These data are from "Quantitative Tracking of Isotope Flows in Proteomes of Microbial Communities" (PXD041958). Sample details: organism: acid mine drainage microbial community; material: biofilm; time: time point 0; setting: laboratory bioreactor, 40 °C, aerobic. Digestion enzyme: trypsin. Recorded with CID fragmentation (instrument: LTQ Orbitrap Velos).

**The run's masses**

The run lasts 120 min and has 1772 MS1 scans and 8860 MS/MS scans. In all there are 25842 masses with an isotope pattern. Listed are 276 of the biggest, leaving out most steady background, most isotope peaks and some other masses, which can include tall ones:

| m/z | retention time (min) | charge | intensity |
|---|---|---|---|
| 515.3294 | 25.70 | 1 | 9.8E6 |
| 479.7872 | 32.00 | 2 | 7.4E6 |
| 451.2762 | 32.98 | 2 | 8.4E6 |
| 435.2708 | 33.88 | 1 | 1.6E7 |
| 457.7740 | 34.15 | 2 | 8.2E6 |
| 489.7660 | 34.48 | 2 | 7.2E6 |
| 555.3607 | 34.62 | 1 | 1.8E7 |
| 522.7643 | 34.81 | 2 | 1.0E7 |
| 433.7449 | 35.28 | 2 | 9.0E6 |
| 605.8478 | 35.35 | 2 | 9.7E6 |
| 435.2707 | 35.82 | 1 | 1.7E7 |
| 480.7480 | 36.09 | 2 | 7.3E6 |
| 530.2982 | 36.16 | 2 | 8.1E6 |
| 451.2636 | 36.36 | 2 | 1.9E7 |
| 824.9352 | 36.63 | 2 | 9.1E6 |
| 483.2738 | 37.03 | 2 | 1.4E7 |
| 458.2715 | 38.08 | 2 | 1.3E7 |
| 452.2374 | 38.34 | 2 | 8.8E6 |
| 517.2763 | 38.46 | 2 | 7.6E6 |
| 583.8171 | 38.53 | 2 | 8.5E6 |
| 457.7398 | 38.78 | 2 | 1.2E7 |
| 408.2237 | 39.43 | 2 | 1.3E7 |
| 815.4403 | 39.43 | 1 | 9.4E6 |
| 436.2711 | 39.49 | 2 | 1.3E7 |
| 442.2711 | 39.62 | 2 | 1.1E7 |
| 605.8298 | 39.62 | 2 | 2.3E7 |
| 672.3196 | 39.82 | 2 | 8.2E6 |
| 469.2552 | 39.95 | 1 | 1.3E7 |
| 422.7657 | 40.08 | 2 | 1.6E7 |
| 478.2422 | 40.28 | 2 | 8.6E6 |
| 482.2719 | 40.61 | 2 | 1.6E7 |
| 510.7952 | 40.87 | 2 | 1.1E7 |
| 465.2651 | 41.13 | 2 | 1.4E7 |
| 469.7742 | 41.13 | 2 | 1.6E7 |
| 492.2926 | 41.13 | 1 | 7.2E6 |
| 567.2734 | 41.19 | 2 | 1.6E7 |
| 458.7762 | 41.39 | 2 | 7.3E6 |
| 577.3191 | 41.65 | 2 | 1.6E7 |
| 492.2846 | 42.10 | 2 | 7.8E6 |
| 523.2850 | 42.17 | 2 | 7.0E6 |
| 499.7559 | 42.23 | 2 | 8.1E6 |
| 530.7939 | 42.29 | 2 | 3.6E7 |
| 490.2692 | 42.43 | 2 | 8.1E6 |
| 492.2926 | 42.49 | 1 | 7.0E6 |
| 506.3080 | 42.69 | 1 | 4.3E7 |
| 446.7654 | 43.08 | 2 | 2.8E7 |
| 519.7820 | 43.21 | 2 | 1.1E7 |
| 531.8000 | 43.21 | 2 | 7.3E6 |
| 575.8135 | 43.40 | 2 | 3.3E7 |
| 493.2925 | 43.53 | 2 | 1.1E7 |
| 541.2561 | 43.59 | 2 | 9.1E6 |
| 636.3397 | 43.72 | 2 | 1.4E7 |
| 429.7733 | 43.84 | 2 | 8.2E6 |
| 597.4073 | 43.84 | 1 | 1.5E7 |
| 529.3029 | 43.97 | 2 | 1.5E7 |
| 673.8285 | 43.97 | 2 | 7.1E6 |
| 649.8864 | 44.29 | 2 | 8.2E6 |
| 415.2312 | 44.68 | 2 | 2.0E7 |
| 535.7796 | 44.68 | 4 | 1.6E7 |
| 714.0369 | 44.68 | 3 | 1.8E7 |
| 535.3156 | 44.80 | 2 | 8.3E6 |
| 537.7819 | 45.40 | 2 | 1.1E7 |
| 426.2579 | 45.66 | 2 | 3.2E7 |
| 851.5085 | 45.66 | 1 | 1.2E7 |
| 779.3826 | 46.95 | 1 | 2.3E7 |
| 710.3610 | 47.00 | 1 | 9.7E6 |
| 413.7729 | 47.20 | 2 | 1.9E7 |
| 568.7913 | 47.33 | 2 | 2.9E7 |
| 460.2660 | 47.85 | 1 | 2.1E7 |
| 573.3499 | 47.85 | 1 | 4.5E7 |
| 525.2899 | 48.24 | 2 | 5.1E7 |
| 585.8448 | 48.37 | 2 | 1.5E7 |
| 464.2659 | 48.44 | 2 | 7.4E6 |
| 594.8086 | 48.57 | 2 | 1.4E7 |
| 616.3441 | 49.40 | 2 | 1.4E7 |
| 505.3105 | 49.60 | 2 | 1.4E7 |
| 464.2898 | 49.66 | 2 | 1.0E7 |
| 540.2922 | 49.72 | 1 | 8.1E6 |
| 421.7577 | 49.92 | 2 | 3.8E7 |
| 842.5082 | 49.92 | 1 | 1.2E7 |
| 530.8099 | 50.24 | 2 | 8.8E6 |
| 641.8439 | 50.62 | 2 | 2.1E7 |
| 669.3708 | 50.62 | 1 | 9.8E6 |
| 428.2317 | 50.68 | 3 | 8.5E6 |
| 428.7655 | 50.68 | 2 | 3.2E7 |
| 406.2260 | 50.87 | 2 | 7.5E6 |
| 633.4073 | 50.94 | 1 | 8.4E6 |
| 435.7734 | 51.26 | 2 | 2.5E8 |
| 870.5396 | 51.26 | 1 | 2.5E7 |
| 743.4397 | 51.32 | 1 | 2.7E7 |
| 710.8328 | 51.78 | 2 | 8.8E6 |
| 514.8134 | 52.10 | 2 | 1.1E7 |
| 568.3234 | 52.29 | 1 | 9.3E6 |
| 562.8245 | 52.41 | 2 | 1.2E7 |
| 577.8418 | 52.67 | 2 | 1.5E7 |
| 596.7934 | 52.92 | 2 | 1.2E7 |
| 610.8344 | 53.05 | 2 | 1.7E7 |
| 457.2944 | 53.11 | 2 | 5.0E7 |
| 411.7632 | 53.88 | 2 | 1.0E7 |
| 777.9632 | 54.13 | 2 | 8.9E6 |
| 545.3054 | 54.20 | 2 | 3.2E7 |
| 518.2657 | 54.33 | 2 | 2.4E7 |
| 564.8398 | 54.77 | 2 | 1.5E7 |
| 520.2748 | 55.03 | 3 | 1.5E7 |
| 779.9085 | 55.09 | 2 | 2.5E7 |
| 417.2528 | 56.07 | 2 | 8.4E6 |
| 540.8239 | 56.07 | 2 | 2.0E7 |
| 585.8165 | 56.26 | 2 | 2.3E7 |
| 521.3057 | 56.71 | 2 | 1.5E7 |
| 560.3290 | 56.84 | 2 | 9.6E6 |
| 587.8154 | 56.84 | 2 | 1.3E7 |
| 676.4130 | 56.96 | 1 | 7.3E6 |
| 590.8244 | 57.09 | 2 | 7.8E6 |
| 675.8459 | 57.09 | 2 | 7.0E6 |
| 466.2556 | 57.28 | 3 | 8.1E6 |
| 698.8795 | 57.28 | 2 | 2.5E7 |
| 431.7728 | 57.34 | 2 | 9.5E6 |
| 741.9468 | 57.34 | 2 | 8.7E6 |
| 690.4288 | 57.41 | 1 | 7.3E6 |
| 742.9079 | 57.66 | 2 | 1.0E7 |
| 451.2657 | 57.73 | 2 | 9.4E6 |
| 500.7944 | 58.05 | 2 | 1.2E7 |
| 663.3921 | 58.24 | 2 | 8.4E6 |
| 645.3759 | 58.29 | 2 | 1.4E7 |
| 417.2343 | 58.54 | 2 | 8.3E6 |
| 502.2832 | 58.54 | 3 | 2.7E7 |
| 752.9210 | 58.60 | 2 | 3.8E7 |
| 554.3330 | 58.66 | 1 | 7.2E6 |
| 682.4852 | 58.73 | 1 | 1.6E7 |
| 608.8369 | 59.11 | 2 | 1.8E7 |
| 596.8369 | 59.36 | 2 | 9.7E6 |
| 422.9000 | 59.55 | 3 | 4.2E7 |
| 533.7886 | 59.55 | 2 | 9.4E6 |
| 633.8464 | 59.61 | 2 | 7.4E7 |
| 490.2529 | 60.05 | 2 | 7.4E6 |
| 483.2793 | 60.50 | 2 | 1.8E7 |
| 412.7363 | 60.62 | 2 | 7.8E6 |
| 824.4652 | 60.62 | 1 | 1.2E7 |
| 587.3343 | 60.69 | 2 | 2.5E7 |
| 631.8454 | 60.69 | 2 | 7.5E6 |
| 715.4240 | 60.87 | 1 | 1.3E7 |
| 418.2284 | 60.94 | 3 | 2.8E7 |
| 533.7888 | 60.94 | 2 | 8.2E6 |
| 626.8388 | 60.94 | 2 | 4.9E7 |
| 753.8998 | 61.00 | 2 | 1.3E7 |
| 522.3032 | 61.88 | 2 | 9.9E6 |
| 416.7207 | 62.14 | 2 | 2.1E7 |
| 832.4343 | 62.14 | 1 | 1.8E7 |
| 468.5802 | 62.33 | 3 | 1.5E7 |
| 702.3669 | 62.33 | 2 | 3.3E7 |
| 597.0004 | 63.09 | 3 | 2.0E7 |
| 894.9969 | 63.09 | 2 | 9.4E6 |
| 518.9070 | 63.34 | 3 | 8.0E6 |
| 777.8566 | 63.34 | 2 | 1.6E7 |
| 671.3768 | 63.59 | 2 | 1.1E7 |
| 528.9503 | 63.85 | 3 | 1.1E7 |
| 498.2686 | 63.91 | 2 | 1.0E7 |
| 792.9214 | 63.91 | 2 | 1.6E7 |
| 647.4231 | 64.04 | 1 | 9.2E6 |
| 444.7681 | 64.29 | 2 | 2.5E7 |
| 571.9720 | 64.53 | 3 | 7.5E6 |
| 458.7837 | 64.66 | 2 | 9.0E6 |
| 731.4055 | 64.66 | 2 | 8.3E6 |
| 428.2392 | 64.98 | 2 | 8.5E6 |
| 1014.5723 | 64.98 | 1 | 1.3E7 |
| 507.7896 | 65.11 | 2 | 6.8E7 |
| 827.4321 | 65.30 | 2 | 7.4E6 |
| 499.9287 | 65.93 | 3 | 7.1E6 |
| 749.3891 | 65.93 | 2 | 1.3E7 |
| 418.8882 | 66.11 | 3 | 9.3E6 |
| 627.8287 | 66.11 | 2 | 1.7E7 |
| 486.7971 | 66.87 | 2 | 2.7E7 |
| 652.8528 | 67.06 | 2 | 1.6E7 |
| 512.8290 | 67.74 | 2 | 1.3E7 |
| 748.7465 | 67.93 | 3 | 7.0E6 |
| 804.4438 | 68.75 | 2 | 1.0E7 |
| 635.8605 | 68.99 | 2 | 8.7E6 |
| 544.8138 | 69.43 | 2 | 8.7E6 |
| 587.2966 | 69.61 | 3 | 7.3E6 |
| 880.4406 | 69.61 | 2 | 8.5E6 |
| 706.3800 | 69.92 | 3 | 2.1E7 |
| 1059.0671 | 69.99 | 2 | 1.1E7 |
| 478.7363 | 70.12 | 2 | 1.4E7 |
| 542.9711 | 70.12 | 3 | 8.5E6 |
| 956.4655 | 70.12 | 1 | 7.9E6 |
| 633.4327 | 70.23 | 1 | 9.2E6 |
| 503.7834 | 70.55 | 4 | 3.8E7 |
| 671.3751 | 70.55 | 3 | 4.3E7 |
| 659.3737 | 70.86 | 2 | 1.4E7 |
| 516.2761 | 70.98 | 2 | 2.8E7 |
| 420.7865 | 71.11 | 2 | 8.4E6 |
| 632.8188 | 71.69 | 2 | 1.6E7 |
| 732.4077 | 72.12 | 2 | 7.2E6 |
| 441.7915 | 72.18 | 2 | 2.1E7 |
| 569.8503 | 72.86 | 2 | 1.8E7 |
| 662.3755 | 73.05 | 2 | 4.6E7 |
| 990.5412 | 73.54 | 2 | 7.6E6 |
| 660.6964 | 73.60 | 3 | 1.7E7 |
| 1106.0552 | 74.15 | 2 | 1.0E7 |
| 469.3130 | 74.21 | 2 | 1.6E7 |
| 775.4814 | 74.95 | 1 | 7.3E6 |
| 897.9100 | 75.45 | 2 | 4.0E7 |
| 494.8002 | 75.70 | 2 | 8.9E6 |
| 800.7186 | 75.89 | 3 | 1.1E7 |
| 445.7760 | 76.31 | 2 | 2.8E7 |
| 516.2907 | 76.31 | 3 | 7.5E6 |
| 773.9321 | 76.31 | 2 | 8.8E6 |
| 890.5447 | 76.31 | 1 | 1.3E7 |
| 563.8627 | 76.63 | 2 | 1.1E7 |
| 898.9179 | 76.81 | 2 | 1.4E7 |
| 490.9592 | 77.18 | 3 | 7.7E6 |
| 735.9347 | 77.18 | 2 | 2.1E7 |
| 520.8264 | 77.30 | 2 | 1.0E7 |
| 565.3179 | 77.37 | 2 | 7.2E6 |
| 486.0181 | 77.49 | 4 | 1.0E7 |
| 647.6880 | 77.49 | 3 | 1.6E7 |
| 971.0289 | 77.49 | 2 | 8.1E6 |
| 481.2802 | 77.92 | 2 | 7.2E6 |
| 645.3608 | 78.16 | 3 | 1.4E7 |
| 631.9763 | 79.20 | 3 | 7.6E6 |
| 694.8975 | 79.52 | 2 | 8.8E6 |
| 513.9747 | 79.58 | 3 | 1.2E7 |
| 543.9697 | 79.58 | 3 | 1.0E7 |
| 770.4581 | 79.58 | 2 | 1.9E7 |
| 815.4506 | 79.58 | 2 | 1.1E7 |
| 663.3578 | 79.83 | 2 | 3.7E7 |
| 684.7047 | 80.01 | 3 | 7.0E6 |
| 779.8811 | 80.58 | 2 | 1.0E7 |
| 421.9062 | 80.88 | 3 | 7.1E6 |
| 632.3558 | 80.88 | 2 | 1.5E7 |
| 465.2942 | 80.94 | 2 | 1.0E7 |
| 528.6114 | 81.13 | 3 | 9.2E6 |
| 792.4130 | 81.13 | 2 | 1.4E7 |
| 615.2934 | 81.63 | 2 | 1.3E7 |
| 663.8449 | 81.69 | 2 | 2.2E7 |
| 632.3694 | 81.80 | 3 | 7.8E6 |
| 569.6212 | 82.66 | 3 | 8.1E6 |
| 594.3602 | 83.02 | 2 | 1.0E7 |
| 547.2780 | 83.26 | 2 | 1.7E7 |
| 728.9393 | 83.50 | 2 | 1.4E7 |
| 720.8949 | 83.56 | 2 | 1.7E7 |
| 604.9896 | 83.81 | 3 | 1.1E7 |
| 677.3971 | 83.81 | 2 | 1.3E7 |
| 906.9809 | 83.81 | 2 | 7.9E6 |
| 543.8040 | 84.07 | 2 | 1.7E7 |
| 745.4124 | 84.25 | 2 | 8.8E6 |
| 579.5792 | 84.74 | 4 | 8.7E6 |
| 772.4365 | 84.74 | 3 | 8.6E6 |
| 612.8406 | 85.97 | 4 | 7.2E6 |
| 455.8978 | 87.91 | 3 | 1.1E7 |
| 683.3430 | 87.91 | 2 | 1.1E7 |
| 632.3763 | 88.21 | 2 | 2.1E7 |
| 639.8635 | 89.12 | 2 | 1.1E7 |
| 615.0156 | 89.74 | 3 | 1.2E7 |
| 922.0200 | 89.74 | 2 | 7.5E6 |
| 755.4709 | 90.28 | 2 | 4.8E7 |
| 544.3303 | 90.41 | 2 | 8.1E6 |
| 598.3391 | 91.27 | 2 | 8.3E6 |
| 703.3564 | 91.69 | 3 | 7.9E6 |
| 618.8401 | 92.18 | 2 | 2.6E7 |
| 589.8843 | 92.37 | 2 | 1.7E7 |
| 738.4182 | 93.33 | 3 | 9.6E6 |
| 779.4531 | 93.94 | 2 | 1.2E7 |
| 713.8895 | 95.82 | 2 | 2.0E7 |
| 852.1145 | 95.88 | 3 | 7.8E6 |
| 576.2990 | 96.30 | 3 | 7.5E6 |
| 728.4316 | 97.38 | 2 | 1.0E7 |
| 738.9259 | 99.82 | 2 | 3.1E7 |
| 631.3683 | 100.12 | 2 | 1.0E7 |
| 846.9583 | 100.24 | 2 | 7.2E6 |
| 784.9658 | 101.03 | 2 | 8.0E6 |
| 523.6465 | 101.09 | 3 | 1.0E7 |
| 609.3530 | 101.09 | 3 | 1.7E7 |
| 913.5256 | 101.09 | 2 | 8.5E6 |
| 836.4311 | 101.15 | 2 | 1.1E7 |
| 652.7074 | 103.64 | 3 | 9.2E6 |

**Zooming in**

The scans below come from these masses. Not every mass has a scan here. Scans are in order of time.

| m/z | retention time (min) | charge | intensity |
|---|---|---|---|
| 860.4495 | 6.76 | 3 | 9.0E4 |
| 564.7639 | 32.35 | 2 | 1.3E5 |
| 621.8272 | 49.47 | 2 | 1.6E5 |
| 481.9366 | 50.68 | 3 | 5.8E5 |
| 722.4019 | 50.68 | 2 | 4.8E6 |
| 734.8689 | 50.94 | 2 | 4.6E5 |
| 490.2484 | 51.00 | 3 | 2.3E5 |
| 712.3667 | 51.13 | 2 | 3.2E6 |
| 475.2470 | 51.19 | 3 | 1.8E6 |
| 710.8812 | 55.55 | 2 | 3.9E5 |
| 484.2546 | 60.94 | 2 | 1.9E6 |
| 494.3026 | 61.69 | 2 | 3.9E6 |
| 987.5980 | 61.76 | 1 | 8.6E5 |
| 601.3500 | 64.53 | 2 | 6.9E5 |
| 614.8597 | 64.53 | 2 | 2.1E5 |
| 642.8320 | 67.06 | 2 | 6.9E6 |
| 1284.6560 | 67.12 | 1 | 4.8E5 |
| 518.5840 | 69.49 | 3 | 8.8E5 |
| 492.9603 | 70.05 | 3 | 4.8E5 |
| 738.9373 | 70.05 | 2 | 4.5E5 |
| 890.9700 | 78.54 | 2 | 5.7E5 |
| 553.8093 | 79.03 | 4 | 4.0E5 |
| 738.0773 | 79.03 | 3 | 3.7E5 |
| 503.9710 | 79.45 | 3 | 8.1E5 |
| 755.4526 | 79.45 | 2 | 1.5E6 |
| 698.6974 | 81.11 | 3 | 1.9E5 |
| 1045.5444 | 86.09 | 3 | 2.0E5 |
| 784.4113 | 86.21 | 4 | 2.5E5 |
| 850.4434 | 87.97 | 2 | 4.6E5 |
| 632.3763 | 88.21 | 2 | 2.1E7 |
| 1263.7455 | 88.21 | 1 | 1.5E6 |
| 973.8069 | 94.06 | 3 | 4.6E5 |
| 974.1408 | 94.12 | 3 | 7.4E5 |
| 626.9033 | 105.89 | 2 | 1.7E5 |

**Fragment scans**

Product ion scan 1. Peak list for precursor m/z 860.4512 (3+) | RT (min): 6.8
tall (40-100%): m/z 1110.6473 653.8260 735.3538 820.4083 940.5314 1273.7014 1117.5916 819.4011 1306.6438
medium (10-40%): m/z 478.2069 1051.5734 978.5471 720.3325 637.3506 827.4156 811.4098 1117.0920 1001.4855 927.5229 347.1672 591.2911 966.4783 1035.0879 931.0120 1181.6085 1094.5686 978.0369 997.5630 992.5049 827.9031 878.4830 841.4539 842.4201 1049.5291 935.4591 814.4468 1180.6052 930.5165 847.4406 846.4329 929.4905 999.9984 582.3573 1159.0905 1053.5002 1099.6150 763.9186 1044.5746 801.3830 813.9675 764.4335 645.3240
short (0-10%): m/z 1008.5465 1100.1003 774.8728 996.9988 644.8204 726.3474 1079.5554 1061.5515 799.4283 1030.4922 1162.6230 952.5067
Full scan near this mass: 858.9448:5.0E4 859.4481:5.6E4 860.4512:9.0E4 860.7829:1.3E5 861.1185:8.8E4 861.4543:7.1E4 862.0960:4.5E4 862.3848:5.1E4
Explained peaks: 347.17 is y3; 478.21 is y4; 591.29 is y5; 720.33 is y6; 819.40 is y7; 966.48 is y8; 1053.50 is y9; 1306.64 is y12; 653.83 is y12^2; 735.35 is y13^2; 820.41 is y15^2; 935.46 is y17^2; 582.36 is b6; 841.45 is b8; 940.53 is b9; 997.56 is b10; 1110.65 is b11; 1273.70 is b12; 801.38 is y7-18; 644.82 is y12-18^2; 645.32 is y12-17^2; 726.35 is y13-18^2; 811.41 is y15-18^2
Peptide: AIANLVQMVGIYPVGSFVELMDGR, 99%

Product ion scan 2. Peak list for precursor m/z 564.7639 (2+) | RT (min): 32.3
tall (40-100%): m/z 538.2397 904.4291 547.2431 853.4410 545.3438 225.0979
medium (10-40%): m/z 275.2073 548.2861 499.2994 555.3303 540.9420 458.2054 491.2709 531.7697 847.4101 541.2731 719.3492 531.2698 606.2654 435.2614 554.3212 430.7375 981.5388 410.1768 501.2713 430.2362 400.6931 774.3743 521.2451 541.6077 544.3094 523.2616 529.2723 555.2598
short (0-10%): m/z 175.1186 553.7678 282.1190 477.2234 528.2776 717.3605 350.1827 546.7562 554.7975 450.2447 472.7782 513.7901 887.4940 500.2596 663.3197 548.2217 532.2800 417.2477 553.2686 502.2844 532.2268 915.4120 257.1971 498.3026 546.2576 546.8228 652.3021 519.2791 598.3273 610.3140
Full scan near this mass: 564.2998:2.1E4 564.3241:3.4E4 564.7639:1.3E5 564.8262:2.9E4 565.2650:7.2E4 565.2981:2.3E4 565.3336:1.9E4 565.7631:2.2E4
Explained peaks: 175.12 is y1; 477.22 is y4; 606.27 is y5; 719.35 is y6; 847.41 is y8; 904.43 is y9; 521.25 is y10^2; 225.10 is b2; 282.12 is b3; 410.18 is b5; 523.26 is b6; 652.30 is b7
Peptide: SHGGAIEQCAR, 99%

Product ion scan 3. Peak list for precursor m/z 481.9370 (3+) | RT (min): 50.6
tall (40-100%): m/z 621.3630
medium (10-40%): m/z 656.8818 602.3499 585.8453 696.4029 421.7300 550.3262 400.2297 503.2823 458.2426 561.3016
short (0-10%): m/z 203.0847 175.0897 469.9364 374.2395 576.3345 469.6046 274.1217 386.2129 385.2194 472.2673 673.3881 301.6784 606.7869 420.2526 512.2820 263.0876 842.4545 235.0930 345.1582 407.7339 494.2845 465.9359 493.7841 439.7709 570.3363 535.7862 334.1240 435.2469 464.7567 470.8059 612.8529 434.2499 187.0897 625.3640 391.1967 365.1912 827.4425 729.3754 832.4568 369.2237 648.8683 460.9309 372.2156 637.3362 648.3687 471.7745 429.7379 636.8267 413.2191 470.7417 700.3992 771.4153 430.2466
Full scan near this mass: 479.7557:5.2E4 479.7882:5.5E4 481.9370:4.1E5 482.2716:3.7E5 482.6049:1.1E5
Explained peaks: 374.24 is y4; 503.28 is y5; 602.35 is y6; 301.68 is y6^2; 673.39 is y7; 429.74 is y9^2; 493.78 is y10^2; 550.33 is y11^2; 585.85 is y12^2; 621.36 is y13^2; 656.88 is y14^2; 203.08 is b2; 274.12 is b3; 345.16 is b4; 458.24 is b5; 771.42 is b8; 386.21 is b8^2; 842.45 is b9; 421.73 is b9^2; 535.79 is b11^2; 612.85 is y13-17^2; 648.37 is y14-17^2; 413.22 is b9-17^2; 175.09 is a2; 430.25 is a5; 385.22 is int KNAA; 494.28 is y10^2 13C; 648.87 is y14-17^2 13C
Peptide: MAAAIKNAAVEGGIK, 99%

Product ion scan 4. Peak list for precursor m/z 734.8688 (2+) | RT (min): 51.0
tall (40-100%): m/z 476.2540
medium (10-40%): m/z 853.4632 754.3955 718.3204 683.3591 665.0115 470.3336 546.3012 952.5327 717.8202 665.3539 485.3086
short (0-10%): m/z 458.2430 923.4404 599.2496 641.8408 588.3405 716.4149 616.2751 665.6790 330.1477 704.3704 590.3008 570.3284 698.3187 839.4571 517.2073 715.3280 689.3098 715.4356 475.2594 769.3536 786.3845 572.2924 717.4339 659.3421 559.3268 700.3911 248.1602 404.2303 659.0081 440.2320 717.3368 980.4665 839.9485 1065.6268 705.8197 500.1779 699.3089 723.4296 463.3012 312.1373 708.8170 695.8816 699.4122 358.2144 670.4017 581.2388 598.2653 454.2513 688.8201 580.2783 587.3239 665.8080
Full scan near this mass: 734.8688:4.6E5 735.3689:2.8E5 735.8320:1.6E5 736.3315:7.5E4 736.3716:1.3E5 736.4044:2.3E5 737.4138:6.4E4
Explained peaks: 546.30 is y5; 683.36 is y6; 754.40 is y7; 853.46 is y8; 952.53 is y9; 1065.63 is y10; 641.84 is y12^2; 517.21 is b5; 616.28 is b6; 786.38 is b8; 923.44 is b9; 980.47 is b10; 665.35 is y6-18; 500.18 is b5-17; 598.27 is b6-18; 599.25 is b6-17; 698.32 is b7-17; 769.35 is b8-17
Peptide: GENCLVVAHGNSLR, 99%

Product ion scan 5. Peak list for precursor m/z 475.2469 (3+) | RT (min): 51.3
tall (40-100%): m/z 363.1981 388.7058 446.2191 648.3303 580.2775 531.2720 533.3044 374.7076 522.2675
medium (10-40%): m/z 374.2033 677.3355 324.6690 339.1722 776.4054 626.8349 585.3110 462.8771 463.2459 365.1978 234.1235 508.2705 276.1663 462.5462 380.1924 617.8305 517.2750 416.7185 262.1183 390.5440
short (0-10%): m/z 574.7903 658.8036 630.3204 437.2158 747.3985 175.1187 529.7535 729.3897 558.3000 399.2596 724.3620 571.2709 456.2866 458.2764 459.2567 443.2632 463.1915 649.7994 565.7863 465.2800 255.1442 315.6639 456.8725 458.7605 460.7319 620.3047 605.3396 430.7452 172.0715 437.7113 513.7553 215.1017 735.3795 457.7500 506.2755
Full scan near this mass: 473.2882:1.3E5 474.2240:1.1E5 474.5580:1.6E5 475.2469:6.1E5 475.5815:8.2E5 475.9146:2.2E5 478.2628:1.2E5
Explained peaks: 175.12 is y1; 276.17 is y2; 363.20 is y3; 533.30 is y5; 648.33 is y6; 324.67 is y6^2; 747.40 is y7; 374.20 is y7^2; 430.75 is y8^2; 626.83 is y12^2; 172.07 is b2; 677.34 is b7; 339.17 is b7^2; 776.41 is b8; 388.71 is b8^2; 446.22 is b9^2; 531.27 is b11^2; 574.79 is b12^2; 458.28 is y4-18; 459.26 is y4-17; 630.32 is y6-18; 315.66 is y6-18^2; 729.39 is y7-18; 365.20 is y7-18^2; 457.75 is y9-17^2; 617.83 is y12-18^2; 380.19 is b8-17^2; 437.22 is b9-18^2; 522.27 is b11-18^2; 565.79 is b12-18^2; 215.10 is int VD; 506.28 is int PHSAI; 605.34 is int PHSAIV
Peptide: GNPHSAIVDGLSTR, 99%

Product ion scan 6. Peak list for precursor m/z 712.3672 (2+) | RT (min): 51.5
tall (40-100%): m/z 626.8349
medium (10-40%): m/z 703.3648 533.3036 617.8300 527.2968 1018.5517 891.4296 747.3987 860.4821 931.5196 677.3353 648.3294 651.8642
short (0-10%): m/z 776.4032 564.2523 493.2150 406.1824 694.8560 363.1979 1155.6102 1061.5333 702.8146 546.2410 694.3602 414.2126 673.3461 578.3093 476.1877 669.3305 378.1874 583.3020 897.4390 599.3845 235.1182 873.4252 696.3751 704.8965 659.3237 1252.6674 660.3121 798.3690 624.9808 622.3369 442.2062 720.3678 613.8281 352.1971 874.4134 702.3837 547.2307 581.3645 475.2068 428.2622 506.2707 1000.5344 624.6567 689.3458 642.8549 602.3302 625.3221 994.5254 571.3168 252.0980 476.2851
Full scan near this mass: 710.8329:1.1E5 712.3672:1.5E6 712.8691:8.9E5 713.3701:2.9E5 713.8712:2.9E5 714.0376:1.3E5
Same neutral mass as scan 5, in a different charge state and at about the same time. Shared peaks include scan 5's b7, b8, y3, y5, y6, y7 and y12^2.
Explained peaks: 363.20 is y3; 476.29 is y4; 533.30 is y5; 648.33 is y6; 747.40 is y7; 860.48 is y8; 931.52 is y9; 1018.55 is y10; 1155.61 is y11; 578.31 is y11^2; 1252.67 is y12; 626.83 is y12^2; 406.18 is b4; 493.22 is b5; 564.25 is b6; 677.34 is b7; 776.40 is b8; 891.43 is b9; 1061.53 is b11; 1000.53 is y10-18; 617.83 is y12-18^2; 252.10 is b3-17; 475.21 is b5-18; 476.19 is b5-17; 546.24 is b6-18; 547.23 is b6-17; 659.32 is b7-18; 660.31 is b7-17; 873.43 is b9-18; 378.19 is a4; 703.36 is parent-18^2; 235.12 is int PH; 506.27 is int PHSAI
Peptide: GNPHSAIVDGLSTR, 99%

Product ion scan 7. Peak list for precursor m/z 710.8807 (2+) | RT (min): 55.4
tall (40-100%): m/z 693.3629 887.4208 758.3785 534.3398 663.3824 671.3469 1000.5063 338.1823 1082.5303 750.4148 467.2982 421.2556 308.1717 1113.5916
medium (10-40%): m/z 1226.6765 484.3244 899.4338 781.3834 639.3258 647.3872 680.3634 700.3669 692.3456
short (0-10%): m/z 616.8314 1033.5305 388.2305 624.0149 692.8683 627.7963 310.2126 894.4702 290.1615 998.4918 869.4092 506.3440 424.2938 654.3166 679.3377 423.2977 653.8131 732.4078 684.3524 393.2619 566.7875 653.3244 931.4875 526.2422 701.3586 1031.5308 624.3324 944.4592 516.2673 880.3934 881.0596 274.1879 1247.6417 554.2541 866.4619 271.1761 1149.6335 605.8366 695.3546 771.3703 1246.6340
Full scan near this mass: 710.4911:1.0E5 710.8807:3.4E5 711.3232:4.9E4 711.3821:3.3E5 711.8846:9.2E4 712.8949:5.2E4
Explained peaks: 274.19 is y2; 388.23 is y4; 671.35 is y7; 758.38 is y8; 887.42 is y9; 1000.51 is y10; 1113.59 is y11; 1226.68 is y12; 308.17 is b3; 421.26 is b4; 534.34 is b5; 663.38 is b6; 750.41 is b7; 1033.53 is b10; 1246.63 is b13; 654.32 is y7-17; 869.41 is y9-18; 290.16 is b3-18; 732.41 is b7-18; 393.26 is a4; 506.34 is a5; 1247.64 is b13 13C
Peptide: GHLLIESPGEGGVR, 99%

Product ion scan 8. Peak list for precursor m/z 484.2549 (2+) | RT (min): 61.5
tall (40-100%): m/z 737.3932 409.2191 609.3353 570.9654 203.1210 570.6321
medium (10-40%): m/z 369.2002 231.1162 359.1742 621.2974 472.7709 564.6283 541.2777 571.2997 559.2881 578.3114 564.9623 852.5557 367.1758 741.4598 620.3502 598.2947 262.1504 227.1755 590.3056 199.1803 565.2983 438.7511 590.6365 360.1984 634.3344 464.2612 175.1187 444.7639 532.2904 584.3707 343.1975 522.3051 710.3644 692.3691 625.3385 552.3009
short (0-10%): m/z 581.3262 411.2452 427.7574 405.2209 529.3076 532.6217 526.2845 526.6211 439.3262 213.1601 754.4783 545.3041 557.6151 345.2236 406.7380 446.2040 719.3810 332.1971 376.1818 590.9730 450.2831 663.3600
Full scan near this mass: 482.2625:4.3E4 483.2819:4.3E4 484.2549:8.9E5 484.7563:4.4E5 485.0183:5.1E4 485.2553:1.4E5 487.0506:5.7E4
Explained peaks: 175.12 is y1; 262.15 is y2; 409.22 is y3; 522.31 is y4; 609.34 is y5; 737.39 is y6; 369.20 is y6^2; 231.12 is b2; 359.17 is b3; 446.20 is b4; 559.29 is b5; 719.38 is y6-18; 360.20 is y6-18^2; 541.28 is b5-18; 203.12 is a2
Peptide: MVQSIFSR, 99%

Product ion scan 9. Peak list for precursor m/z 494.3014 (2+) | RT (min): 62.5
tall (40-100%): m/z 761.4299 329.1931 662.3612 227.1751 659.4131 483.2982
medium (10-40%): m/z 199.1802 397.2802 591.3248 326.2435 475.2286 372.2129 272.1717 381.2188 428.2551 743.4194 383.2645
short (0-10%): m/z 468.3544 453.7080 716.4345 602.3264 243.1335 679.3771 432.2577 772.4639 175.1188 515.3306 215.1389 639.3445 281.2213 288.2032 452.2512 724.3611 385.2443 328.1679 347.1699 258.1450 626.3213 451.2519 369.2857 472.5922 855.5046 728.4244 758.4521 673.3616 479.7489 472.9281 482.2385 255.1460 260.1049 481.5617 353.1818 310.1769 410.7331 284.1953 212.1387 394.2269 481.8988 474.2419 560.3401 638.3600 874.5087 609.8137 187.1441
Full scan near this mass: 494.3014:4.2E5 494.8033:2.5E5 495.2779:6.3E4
Explained peaks: 175.12 is y1; 272.17 is y2; 329.19 is y3; 591.32 is y5; 662.36 is y6; 761.43 is y7; 381.22 is y7^2; 874.51 is y8; 227.18 is b2; 326.24 is b3; 397.28 is b4; 659.41 is b6; 716.43 is b7; 255.15 is y2-17; 474.24 is y4-18; 475.23 is y4-17; 199.18 is a2; 369.29 is a4; 284.20 is int LVA; 383.26 is int LVAV
Peptide: ILVAVYGPR, 99%

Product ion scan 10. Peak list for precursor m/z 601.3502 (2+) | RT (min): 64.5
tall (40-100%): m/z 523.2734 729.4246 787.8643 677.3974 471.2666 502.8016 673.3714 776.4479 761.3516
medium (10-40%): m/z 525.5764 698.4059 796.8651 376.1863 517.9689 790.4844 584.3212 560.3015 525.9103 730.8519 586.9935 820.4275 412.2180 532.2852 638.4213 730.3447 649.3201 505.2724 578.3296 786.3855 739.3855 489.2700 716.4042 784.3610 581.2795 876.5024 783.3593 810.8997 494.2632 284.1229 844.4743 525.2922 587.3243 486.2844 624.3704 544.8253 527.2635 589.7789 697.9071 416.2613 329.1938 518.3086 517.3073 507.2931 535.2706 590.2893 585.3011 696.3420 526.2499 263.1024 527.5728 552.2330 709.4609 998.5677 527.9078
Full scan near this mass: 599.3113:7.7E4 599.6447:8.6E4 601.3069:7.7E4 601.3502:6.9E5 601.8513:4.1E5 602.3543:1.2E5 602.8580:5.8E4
Explained peaks: 578.33 is y6; 677.40 is y7; 790.48 is y8; 517.31 is y10^2; 284.12 is b3; 412.22 is b4; 624.37 is b6; 998.57 is b10; 507.29 is b5-18
Peptide: PADKIVFAGVGK, 90%

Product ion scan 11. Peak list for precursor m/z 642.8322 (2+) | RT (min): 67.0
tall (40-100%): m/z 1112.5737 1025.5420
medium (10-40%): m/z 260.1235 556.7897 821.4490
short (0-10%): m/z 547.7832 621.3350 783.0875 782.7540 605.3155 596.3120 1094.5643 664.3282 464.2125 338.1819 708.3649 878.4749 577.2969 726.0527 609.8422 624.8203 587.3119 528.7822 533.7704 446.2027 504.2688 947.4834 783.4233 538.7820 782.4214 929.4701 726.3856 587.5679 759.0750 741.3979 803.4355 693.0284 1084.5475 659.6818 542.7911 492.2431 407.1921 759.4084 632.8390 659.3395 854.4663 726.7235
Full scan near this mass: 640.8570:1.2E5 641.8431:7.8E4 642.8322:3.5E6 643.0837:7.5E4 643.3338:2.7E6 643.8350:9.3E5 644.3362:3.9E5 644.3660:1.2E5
Explained peaks: 260.12 is y3; 407.19 is y4; 464.21 is y5; 577.30 is y6; 664.33 is y7; 947.48 is y10; 1084.55 is y11; 338.18 is b3; 621.34 is b6; 708.36 is b7; 821.45 is b8; 878.47 is b9; 1025.54 is b10; 1112.57 is b11; 556.79 is b11^2; 605.32 is b12^2; 446.20 is y5-18; 929.47 is y10-18; 533.77 is y11-18^2; 803.44 is b8-18; 504.27 is b10-18^2; 1094.56 is b11-18; 547.78 is b11-18^2; 596.31 is b12-18^2
Peptide: TVHPSVSLGFSPG, 99%

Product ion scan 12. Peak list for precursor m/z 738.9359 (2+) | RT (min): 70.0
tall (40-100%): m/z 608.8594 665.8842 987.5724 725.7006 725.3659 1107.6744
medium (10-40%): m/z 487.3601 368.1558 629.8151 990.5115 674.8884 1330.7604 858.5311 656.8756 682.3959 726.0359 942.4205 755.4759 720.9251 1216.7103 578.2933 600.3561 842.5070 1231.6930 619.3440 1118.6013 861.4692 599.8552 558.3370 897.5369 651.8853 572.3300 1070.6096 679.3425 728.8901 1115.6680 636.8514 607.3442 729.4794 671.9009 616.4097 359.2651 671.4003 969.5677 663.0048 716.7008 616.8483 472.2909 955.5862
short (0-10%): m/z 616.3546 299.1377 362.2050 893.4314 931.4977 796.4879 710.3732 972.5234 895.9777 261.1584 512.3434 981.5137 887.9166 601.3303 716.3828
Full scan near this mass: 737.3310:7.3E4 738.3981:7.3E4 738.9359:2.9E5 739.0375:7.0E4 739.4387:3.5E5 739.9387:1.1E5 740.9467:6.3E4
Explained peaks: 359.27 is y3; 487.36 is y4; 616.41 is y5; 729.48 is y6; 858.53 is y7; 987.57 is y8; 1115.67 is y9; 558.34 is y9^2; 1216.71 is y10; 608.86 is y10^2; 682.40 is y11^2; 261.16 is b2; 362.21 is b3; 619.34 is b5; 861.47 is b7; 990.51 is b8; 1118.60 is b9; 1231.69 is b10; 616.35 is b10^2; 1330.76 is b11; 665.88 is b11^2; 969.57 is y8-18; 599.86 is y10-18^2; 472.29 is b4-18; 601.33 is b5-18; 607.34 is b10-18^2; 656.88 is b11-18^2; 600.36 is y10-18^2 13C
Peptide: IFTKEEIEKLVK, 99%

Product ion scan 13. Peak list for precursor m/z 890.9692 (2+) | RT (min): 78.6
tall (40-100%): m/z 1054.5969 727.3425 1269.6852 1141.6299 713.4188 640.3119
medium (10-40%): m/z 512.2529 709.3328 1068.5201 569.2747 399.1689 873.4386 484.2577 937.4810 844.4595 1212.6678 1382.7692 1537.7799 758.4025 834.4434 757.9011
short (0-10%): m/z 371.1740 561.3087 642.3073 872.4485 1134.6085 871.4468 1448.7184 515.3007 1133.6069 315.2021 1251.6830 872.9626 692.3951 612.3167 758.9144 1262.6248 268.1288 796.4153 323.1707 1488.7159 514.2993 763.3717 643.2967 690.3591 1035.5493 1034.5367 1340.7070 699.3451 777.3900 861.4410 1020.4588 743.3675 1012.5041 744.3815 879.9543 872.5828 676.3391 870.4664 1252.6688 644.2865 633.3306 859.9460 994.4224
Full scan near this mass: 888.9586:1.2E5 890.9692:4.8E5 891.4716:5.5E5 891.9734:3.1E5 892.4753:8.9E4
Explained peaks: -
Peptide: no reliable match

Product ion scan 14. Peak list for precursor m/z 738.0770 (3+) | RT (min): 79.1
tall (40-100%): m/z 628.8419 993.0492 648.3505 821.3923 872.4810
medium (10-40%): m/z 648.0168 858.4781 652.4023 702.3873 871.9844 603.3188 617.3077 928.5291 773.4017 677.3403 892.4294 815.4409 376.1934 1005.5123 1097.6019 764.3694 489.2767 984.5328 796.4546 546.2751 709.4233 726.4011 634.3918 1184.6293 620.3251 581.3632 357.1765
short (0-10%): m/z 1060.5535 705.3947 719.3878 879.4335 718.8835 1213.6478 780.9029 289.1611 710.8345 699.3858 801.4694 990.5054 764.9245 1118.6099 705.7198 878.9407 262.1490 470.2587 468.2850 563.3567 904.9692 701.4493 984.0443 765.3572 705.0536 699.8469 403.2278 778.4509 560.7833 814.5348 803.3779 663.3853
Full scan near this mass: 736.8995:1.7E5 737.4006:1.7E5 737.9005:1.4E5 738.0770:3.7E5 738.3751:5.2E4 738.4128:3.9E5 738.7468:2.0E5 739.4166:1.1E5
Explained peaks: 701.45 is y6; 814.53 is y7; 764.92 is y13^2; 815.44 is y14^2; 871.98 is y15^2; 928.53 is y16^2; 993.05 is y17^2; 705.05 is y18^3; 357.18 is b3; 470.26 is b4; 699.85 is b12^2; 984.04 is y17-18^2; 984.53 is y17-17^2; 705.39 is y18^3 13C; 872.48 is y15^2 13C
Peptide: VQEILTARDDQEILEALKK, 90%

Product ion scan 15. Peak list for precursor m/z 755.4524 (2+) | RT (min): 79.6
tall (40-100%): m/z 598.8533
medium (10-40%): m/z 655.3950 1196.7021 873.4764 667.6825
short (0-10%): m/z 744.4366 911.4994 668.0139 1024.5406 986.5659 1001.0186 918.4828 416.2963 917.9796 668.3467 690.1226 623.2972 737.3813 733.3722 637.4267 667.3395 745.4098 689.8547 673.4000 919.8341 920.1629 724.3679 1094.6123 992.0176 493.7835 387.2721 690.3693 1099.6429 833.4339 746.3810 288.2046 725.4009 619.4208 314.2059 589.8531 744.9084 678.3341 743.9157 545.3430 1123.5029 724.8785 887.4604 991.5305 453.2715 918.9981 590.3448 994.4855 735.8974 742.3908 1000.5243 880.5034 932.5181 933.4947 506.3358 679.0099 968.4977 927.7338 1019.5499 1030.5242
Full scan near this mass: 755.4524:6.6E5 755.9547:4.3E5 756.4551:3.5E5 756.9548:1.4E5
Explained peaks: 288.20 is y2; 416.30 is y3; 545.34 is y4; 673.40 is y5; 744.44 is y6; 873.48 is y7; 986.57 is y8; 493.78 is y8^2; 1099.64 is y9; 1196.70 is y10; 598.85 is y10^2; 655.40 is y11^2; 314.21 is b3; 637.43 is b6; 1094.61 is b10; 589.85 is y10-18^2; 590.34 is y10-17^2; 506.34 is b5-18; 619.42 is b6-18; 453.27 is int PLIE
Peptide: SILPLIEAQEKLR, 99%

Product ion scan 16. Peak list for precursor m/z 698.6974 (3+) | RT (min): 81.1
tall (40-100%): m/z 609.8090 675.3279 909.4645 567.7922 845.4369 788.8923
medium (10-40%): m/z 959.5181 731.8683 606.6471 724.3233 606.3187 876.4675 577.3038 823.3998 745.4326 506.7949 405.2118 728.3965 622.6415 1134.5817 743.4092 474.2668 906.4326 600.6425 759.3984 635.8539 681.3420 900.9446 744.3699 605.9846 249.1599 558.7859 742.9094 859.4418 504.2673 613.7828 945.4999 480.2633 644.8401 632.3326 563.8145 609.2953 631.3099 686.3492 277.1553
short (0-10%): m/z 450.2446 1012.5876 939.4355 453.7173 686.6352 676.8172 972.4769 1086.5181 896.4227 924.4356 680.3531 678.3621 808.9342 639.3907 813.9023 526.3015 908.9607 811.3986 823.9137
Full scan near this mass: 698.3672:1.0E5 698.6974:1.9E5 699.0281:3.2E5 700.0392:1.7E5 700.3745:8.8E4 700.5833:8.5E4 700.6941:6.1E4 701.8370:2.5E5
Explained peaks: 906.43 is y7; 453.72 is y7^2; 609.81 is y10^2; 675.33 is y11^2; 731.87 is y12^2; 788.89 is y13^2; 845.44 is y14^2; 909.46 is y15^2; 606.65 is y15^3; 277.16 is b2; 405.21 is b3; 632.33 is b5; 745.43 is b6; 876.47 is b7; 900.94 is y15-17^2; 728.40 is b6-17; 859.44 is b7-17; 249.16 is a2
Peptide: YLQLNIMPSKPEDYLNR, 90%

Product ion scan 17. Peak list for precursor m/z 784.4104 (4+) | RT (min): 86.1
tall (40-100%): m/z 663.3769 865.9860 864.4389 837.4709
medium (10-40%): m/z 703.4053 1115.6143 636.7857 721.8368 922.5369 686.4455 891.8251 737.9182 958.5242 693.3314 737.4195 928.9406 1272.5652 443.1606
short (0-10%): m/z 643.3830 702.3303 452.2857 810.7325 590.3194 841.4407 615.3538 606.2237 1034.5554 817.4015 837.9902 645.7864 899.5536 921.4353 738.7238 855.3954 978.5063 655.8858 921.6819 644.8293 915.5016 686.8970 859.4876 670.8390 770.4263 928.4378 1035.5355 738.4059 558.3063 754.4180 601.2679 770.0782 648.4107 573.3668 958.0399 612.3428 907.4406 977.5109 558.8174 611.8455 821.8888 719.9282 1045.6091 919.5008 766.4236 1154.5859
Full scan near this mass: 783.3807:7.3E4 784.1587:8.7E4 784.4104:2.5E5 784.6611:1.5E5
Explained peaks: 573.37 is y5; 686.45 is y6; 899.55 is y8; 643.38 is y12^2; 686.90 is y13^2; 737.42 is y14^2; 837.47 is y16^2; 865.99 is y17^2; 922.54 is y18^2; 615.35 is y18^3; 958.04 is y19^2; 766.42 is y23^3; 891.83 is y26^3; 915.50 is y27^3; 958.52 is y28^3; 645.79 is b12^2; 702.33 is b13^2; 443.16 is b4-18; 606.22 is b5-18; 601.27 is b11-18^2; 1272.57 is b12-18; 636.79 is b12-18^2; 693.33 is b13-18^2; 721.84 is b14-18^2; 821.89 is b16-18^2; 737.92 is y14^2 13C
Peptide: EMEAYGRPGDLAIGLSTSGNSKNVLLALEK selected as M+1, 90%

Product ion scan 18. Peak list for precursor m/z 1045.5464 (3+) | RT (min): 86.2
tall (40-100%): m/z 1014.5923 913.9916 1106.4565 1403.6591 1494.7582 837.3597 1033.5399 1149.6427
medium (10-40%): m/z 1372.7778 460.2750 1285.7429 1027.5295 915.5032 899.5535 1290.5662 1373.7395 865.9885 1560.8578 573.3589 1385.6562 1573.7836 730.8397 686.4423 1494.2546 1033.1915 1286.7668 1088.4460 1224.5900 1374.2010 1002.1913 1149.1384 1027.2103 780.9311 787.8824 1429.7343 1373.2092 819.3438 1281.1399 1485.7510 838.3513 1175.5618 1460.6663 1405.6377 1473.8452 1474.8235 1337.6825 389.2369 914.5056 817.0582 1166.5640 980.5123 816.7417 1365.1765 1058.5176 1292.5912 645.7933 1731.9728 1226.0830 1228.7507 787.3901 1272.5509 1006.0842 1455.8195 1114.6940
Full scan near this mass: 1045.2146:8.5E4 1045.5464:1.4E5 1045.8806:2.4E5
Explained peaks: 389.24 is y3; 460.28 is y4; 573.36 is y5; 686.44 is y6; 899.55 is y8; 1114.69 is y10; 1285.74 is y12; 1372.78 is y13; 1473.85 is y14; 1560.86 is y15; 780.93 is y15^2; 865.99 is y17^2; 1014.59 is y20^2; 1149.14 is y23^2; 915.50 is y27^3; 1002.19 is y29^3; 837.36 is b7; 1106.46 is b10; 1290.57 is b12; 645.79 is b12^2; 1403.66 is b13; 1460.67 is b14; 730.84 is b14^2; 1573.78 is b15; 787.39 is b15^2; 1224.59 is b24^2; 1281.14 is b25^2; 1337.68 is b26^2; 1373.21 is b27^2; 1429.73 is b28^2; 1494.25 is b29^2; 1455.82 is y14-18; 1006.08 is y20-17^2; 819.34 is b7-18; 1088.45 is b10-18; 1272.55 is b12-18; 1385.66 is b13-18; 1166.56 is b23-17^2; 1485.75 is b29-17^2; 1149.64 is y23^2 13C; 1494.76 is b29^2 13C
Peptide: EMEAYGRPGDLAIGLSTSGNSKNVLLALEK selected as M+1, 99%

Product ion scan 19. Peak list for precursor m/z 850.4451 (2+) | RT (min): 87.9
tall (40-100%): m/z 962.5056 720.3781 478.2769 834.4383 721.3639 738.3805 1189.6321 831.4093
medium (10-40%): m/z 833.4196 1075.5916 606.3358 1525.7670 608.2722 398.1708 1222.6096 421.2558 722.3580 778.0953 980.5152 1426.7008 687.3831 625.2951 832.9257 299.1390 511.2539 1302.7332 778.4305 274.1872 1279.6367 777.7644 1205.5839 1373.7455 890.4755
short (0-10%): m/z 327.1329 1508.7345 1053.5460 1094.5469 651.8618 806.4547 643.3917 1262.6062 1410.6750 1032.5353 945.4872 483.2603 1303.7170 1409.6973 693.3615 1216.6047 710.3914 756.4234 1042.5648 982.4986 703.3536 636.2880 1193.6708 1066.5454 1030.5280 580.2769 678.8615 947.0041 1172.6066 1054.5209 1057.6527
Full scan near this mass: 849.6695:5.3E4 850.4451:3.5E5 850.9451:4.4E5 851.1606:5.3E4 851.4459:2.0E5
Explained peaks: 274.19 is y2; 421.26 is y3; 478.28 is y4; 606.34 is y5; 720.38 is y6; 962.51 is y8; 1075.59 is y9; 1189.63 is y10; 651.86 is y11^2; 1373.75 is y12; 687.38 is y12^2; 327.13 is b2; 398.17 is b3; 511.25 is b4; 625.30 is b5; 738.38 is b6; 980.52 is b8; 1094.55 is b9; 1222.61 is b10; 1279.64 is b11; 1426.70 is b12; 1525.77 is b13; 703.35 is y6-17; 831.41 is y7-18; 945.49 is y8-17; 1172.61 is y10-17; 678.86 is y12-17^2; 608.27 is b5-17; 834.44 is b7-17; 1205.58 is b10-17; 1262.61 is b11-17; 1508.73 is b13-17; 299.14 is a2; 483.26 is a4; 710.39 is a6
Peptide: YYALNLIENQGFVR, 99%

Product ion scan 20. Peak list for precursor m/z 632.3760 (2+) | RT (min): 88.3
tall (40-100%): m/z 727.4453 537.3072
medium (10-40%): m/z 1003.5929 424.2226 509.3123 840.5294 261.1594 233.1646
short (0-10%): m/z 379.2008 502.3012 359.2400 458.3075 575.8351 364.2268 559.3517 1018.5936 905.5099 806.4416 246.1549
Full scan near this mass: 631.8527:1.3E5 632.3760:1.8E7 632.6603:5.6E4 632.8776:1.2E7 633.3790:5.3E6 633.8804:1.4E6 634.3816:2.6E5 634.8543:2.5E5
Explained peaks: 246.15 is y2; 359.24 is y3; 458.31 is y4; 559.35 is y5; 727.45 is y7; 364.23 is y7^2; 840.53 is y8; 1003.59 is y9; 502.30 is y9^2; 575.84 is y10^2; 261.16 is b2; 424.22 is b3; 537.31 is b4; 806.44 is b7; 905.51 is b8; 1018.59 is b9; 233.16 is a2; 509.31 is a4
Peptide: IFYLPATVLAR, 95%

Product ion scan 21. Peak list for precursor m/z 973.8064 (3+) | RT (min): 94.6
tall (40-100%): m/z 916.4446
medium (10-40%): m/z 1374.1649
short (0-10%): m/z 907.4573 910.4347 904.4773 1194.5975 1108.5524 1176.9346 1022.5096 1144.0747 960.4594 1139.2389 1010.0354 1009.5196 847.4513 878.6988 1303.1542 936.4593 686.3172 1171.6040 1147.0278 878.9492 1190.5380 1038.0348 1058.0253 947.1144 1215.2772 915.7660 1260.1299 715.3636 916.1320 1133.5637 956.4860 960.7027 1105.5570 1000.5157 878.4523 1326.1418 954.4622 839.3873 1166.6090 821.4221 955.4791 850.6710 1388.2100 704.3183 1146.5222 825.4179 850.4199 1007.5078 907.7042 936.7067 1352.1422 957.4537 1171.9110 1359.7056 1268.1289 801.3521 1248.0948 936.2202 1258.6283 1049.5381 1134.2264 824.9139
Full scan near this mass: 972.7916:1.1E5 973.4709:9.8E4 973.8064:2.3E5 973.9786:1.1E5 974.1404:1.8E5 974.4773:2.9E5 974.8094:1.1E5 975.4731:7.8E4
Explained peaks: 821.42 is y14^2; 878.95 is y15^2; 907.46 is y16^2; 1022.51 is y18^2; 1058.03 is y19^2; 1108.55 is y20^2; 1144.07 is y21^2; 1194.60 is y22^2; 1268.13 is y23^2; 1374.16 is y25^2; 916.44 is y25^3; 704.32 is b7; 686.32 is b7-18; 957.45 is b10-18
Peptide: TAPDFTATAVMGDNSFNDKFTLSEVLK, 90%

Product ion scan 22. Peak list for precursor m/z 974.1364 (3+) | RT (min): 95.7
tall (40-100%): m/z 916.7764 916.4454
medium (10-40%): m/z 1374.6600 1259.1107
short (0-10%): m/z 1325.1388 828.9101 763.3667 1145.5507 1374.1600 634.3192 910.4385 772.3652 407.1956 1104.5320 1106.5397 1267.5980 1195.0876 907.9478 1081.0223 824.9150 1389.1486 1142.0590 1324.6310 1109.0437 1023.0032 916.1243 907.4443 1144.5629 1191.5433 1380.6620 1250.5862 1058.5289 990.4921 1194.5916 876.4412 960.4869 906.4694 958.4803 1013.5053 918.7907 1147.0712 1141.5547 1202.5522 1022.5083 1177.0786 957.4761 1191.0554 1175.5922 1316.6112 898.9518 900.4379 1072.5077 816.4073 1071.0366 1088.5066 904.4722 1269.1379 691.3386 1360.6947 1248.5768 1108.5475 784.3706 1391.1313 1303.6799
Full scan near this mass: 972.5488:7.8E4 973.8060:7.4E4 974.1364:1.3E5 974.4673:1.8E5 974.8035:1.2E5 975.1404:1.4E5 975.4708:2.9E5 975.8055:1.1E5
Explained peaks: 907.95 is y16^2; 1023.00 is y18^2; 1058.53 is y19^2; 1109.04 is y20^2; 1144.56 is y21^2; 1195.09 is y22^2; 1374.66 is y25^2; 916.78 is y25^3; 957.48 is b10-18; 1088.51 is b11-18; 958.48 is b10-18 13C
Peptide: TAPDFTATAVMGDN[+0.9840]SFNDKFTLSEVLK, 45%; or TAPDFTATAVMGDNSFN[+0.9840]DKFTLSEVLK, 35%
The doubt is over which residue is modified.

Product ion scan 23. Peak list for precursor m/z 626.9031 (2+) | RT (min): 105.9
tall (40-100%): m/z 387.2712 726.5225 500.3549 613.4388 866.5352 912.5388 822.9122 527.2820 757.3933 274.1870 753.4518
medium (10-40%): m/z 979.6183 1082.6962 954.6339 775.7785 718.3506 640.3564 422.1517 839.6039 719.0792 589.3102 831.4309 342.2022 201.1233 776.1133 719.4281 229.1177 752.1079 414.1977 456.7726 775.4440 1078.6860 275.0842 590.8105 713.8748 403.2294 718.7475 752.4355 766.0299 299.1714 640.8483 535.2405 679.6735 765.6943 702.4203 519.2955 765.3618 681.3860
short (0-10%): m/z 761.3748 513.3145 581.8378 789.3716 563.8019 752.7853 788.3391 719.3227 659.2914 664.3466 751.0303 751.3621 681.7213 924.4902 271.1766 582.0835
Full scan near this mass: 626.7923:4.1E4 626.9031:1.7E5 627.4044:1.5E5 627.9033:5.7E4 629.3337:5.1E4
Explained peaks: 274.19 is y2; 387.27 is y3; 500.35 is y4; 613.44 is y5; 726.52 is y6; 839.60 is y7; 954.63 is y8; 1082.70 is y10; 299.17 is b4; 414.20 is b5; 527.28 is b6; 753.45 is b8; 866.54 is b9; 979.62 is b10; 1078.69 is b11; 271.18 is a4; 201.12 is int DI-28; 229.12 is int DI; 342.20 is int DIL
Peptide: VAGADILLLIVR, 99%

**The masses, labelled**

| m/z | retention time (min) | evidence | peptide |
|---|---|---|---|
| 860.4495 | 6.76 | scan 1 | AIANLVQMVGIYPVGSFVELMDGR |
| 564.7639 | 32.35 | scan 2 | SHGGAIEQCAR |
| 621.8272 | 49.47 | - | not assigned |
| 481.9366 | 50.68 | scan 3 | MAAAIKNAAVEGGIK |
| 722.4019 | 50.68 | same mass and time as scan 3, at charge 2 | MAAAIKNAAVEGGIK |
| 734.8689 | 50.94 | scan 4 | GENCLVVAHGNSLR |
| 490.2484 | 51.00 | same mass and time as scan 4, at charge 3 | GENCLVVAHGNSLR |
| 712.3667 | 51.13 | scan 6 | GNPHSAIVDGLSTR |
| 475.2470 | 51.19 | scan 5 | GNPHSAIVDGLSTR |
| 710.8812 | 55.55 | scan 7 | GHLLIESPGEGGVR |
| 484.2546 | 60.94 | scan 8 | MVQSIFSR |
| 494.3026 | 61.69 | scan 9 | ILVAVYGPR |
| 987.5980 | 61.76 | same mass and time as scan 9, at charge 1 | ILVAVYGPR |
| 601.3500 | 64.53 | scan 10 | PADKIVFAGVGK |
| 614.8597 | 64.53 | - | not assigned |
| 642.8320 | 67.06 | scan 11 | TVHPSVSLGFSPG |
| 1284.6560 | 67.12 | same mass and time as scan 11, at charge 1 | TVHPSVSLGFSPG |
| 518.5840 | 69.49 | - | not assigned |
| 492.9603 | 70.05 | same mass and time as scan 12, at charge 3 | IFTKEEIEKLVK |
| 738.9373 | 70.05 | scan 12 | IFTKEEIEKLVK |
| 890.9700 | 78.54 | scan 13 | not assigned |
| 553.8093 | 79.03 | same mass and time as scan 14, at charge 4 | VQEILTARDDQEILEALKK |
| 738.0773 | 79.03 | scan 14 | VQEILTARDDQEILEALKK |
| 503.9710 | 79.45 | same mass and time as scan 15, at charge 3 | SILPLIEAQEKLR |
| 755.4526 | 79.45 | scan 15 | SILPLIEAQEKLR |
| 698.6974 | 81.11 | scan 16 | YLQLNIMPSKPEDYLNR |
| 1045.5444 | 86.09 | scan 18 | EMEAYGRPGDLAIGLSTSGNSKNVLLALEK selected as M+1 |
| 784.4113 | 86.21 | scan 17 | EMEAYGRPGDLAIGLSTSGNSKNVLLALEK selected as M+1 |
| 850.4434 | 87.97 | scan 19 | YYALNLIENQGFVR |
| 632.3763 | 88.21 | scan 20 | IFYLPATVLAR |
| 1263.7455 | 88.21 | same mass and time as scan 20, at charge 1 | IFYLPATVLAR |
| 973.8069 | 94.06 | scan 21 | TAPDFTATAVMGDNSFNDKFTLSEVLK |
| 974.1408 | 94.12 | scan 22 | TAPDFTATAVMGDN[+0.9840]SFNDKFTLSEVLK (only a guess) |
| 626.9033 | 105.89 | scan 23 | VAGADILLLIVR |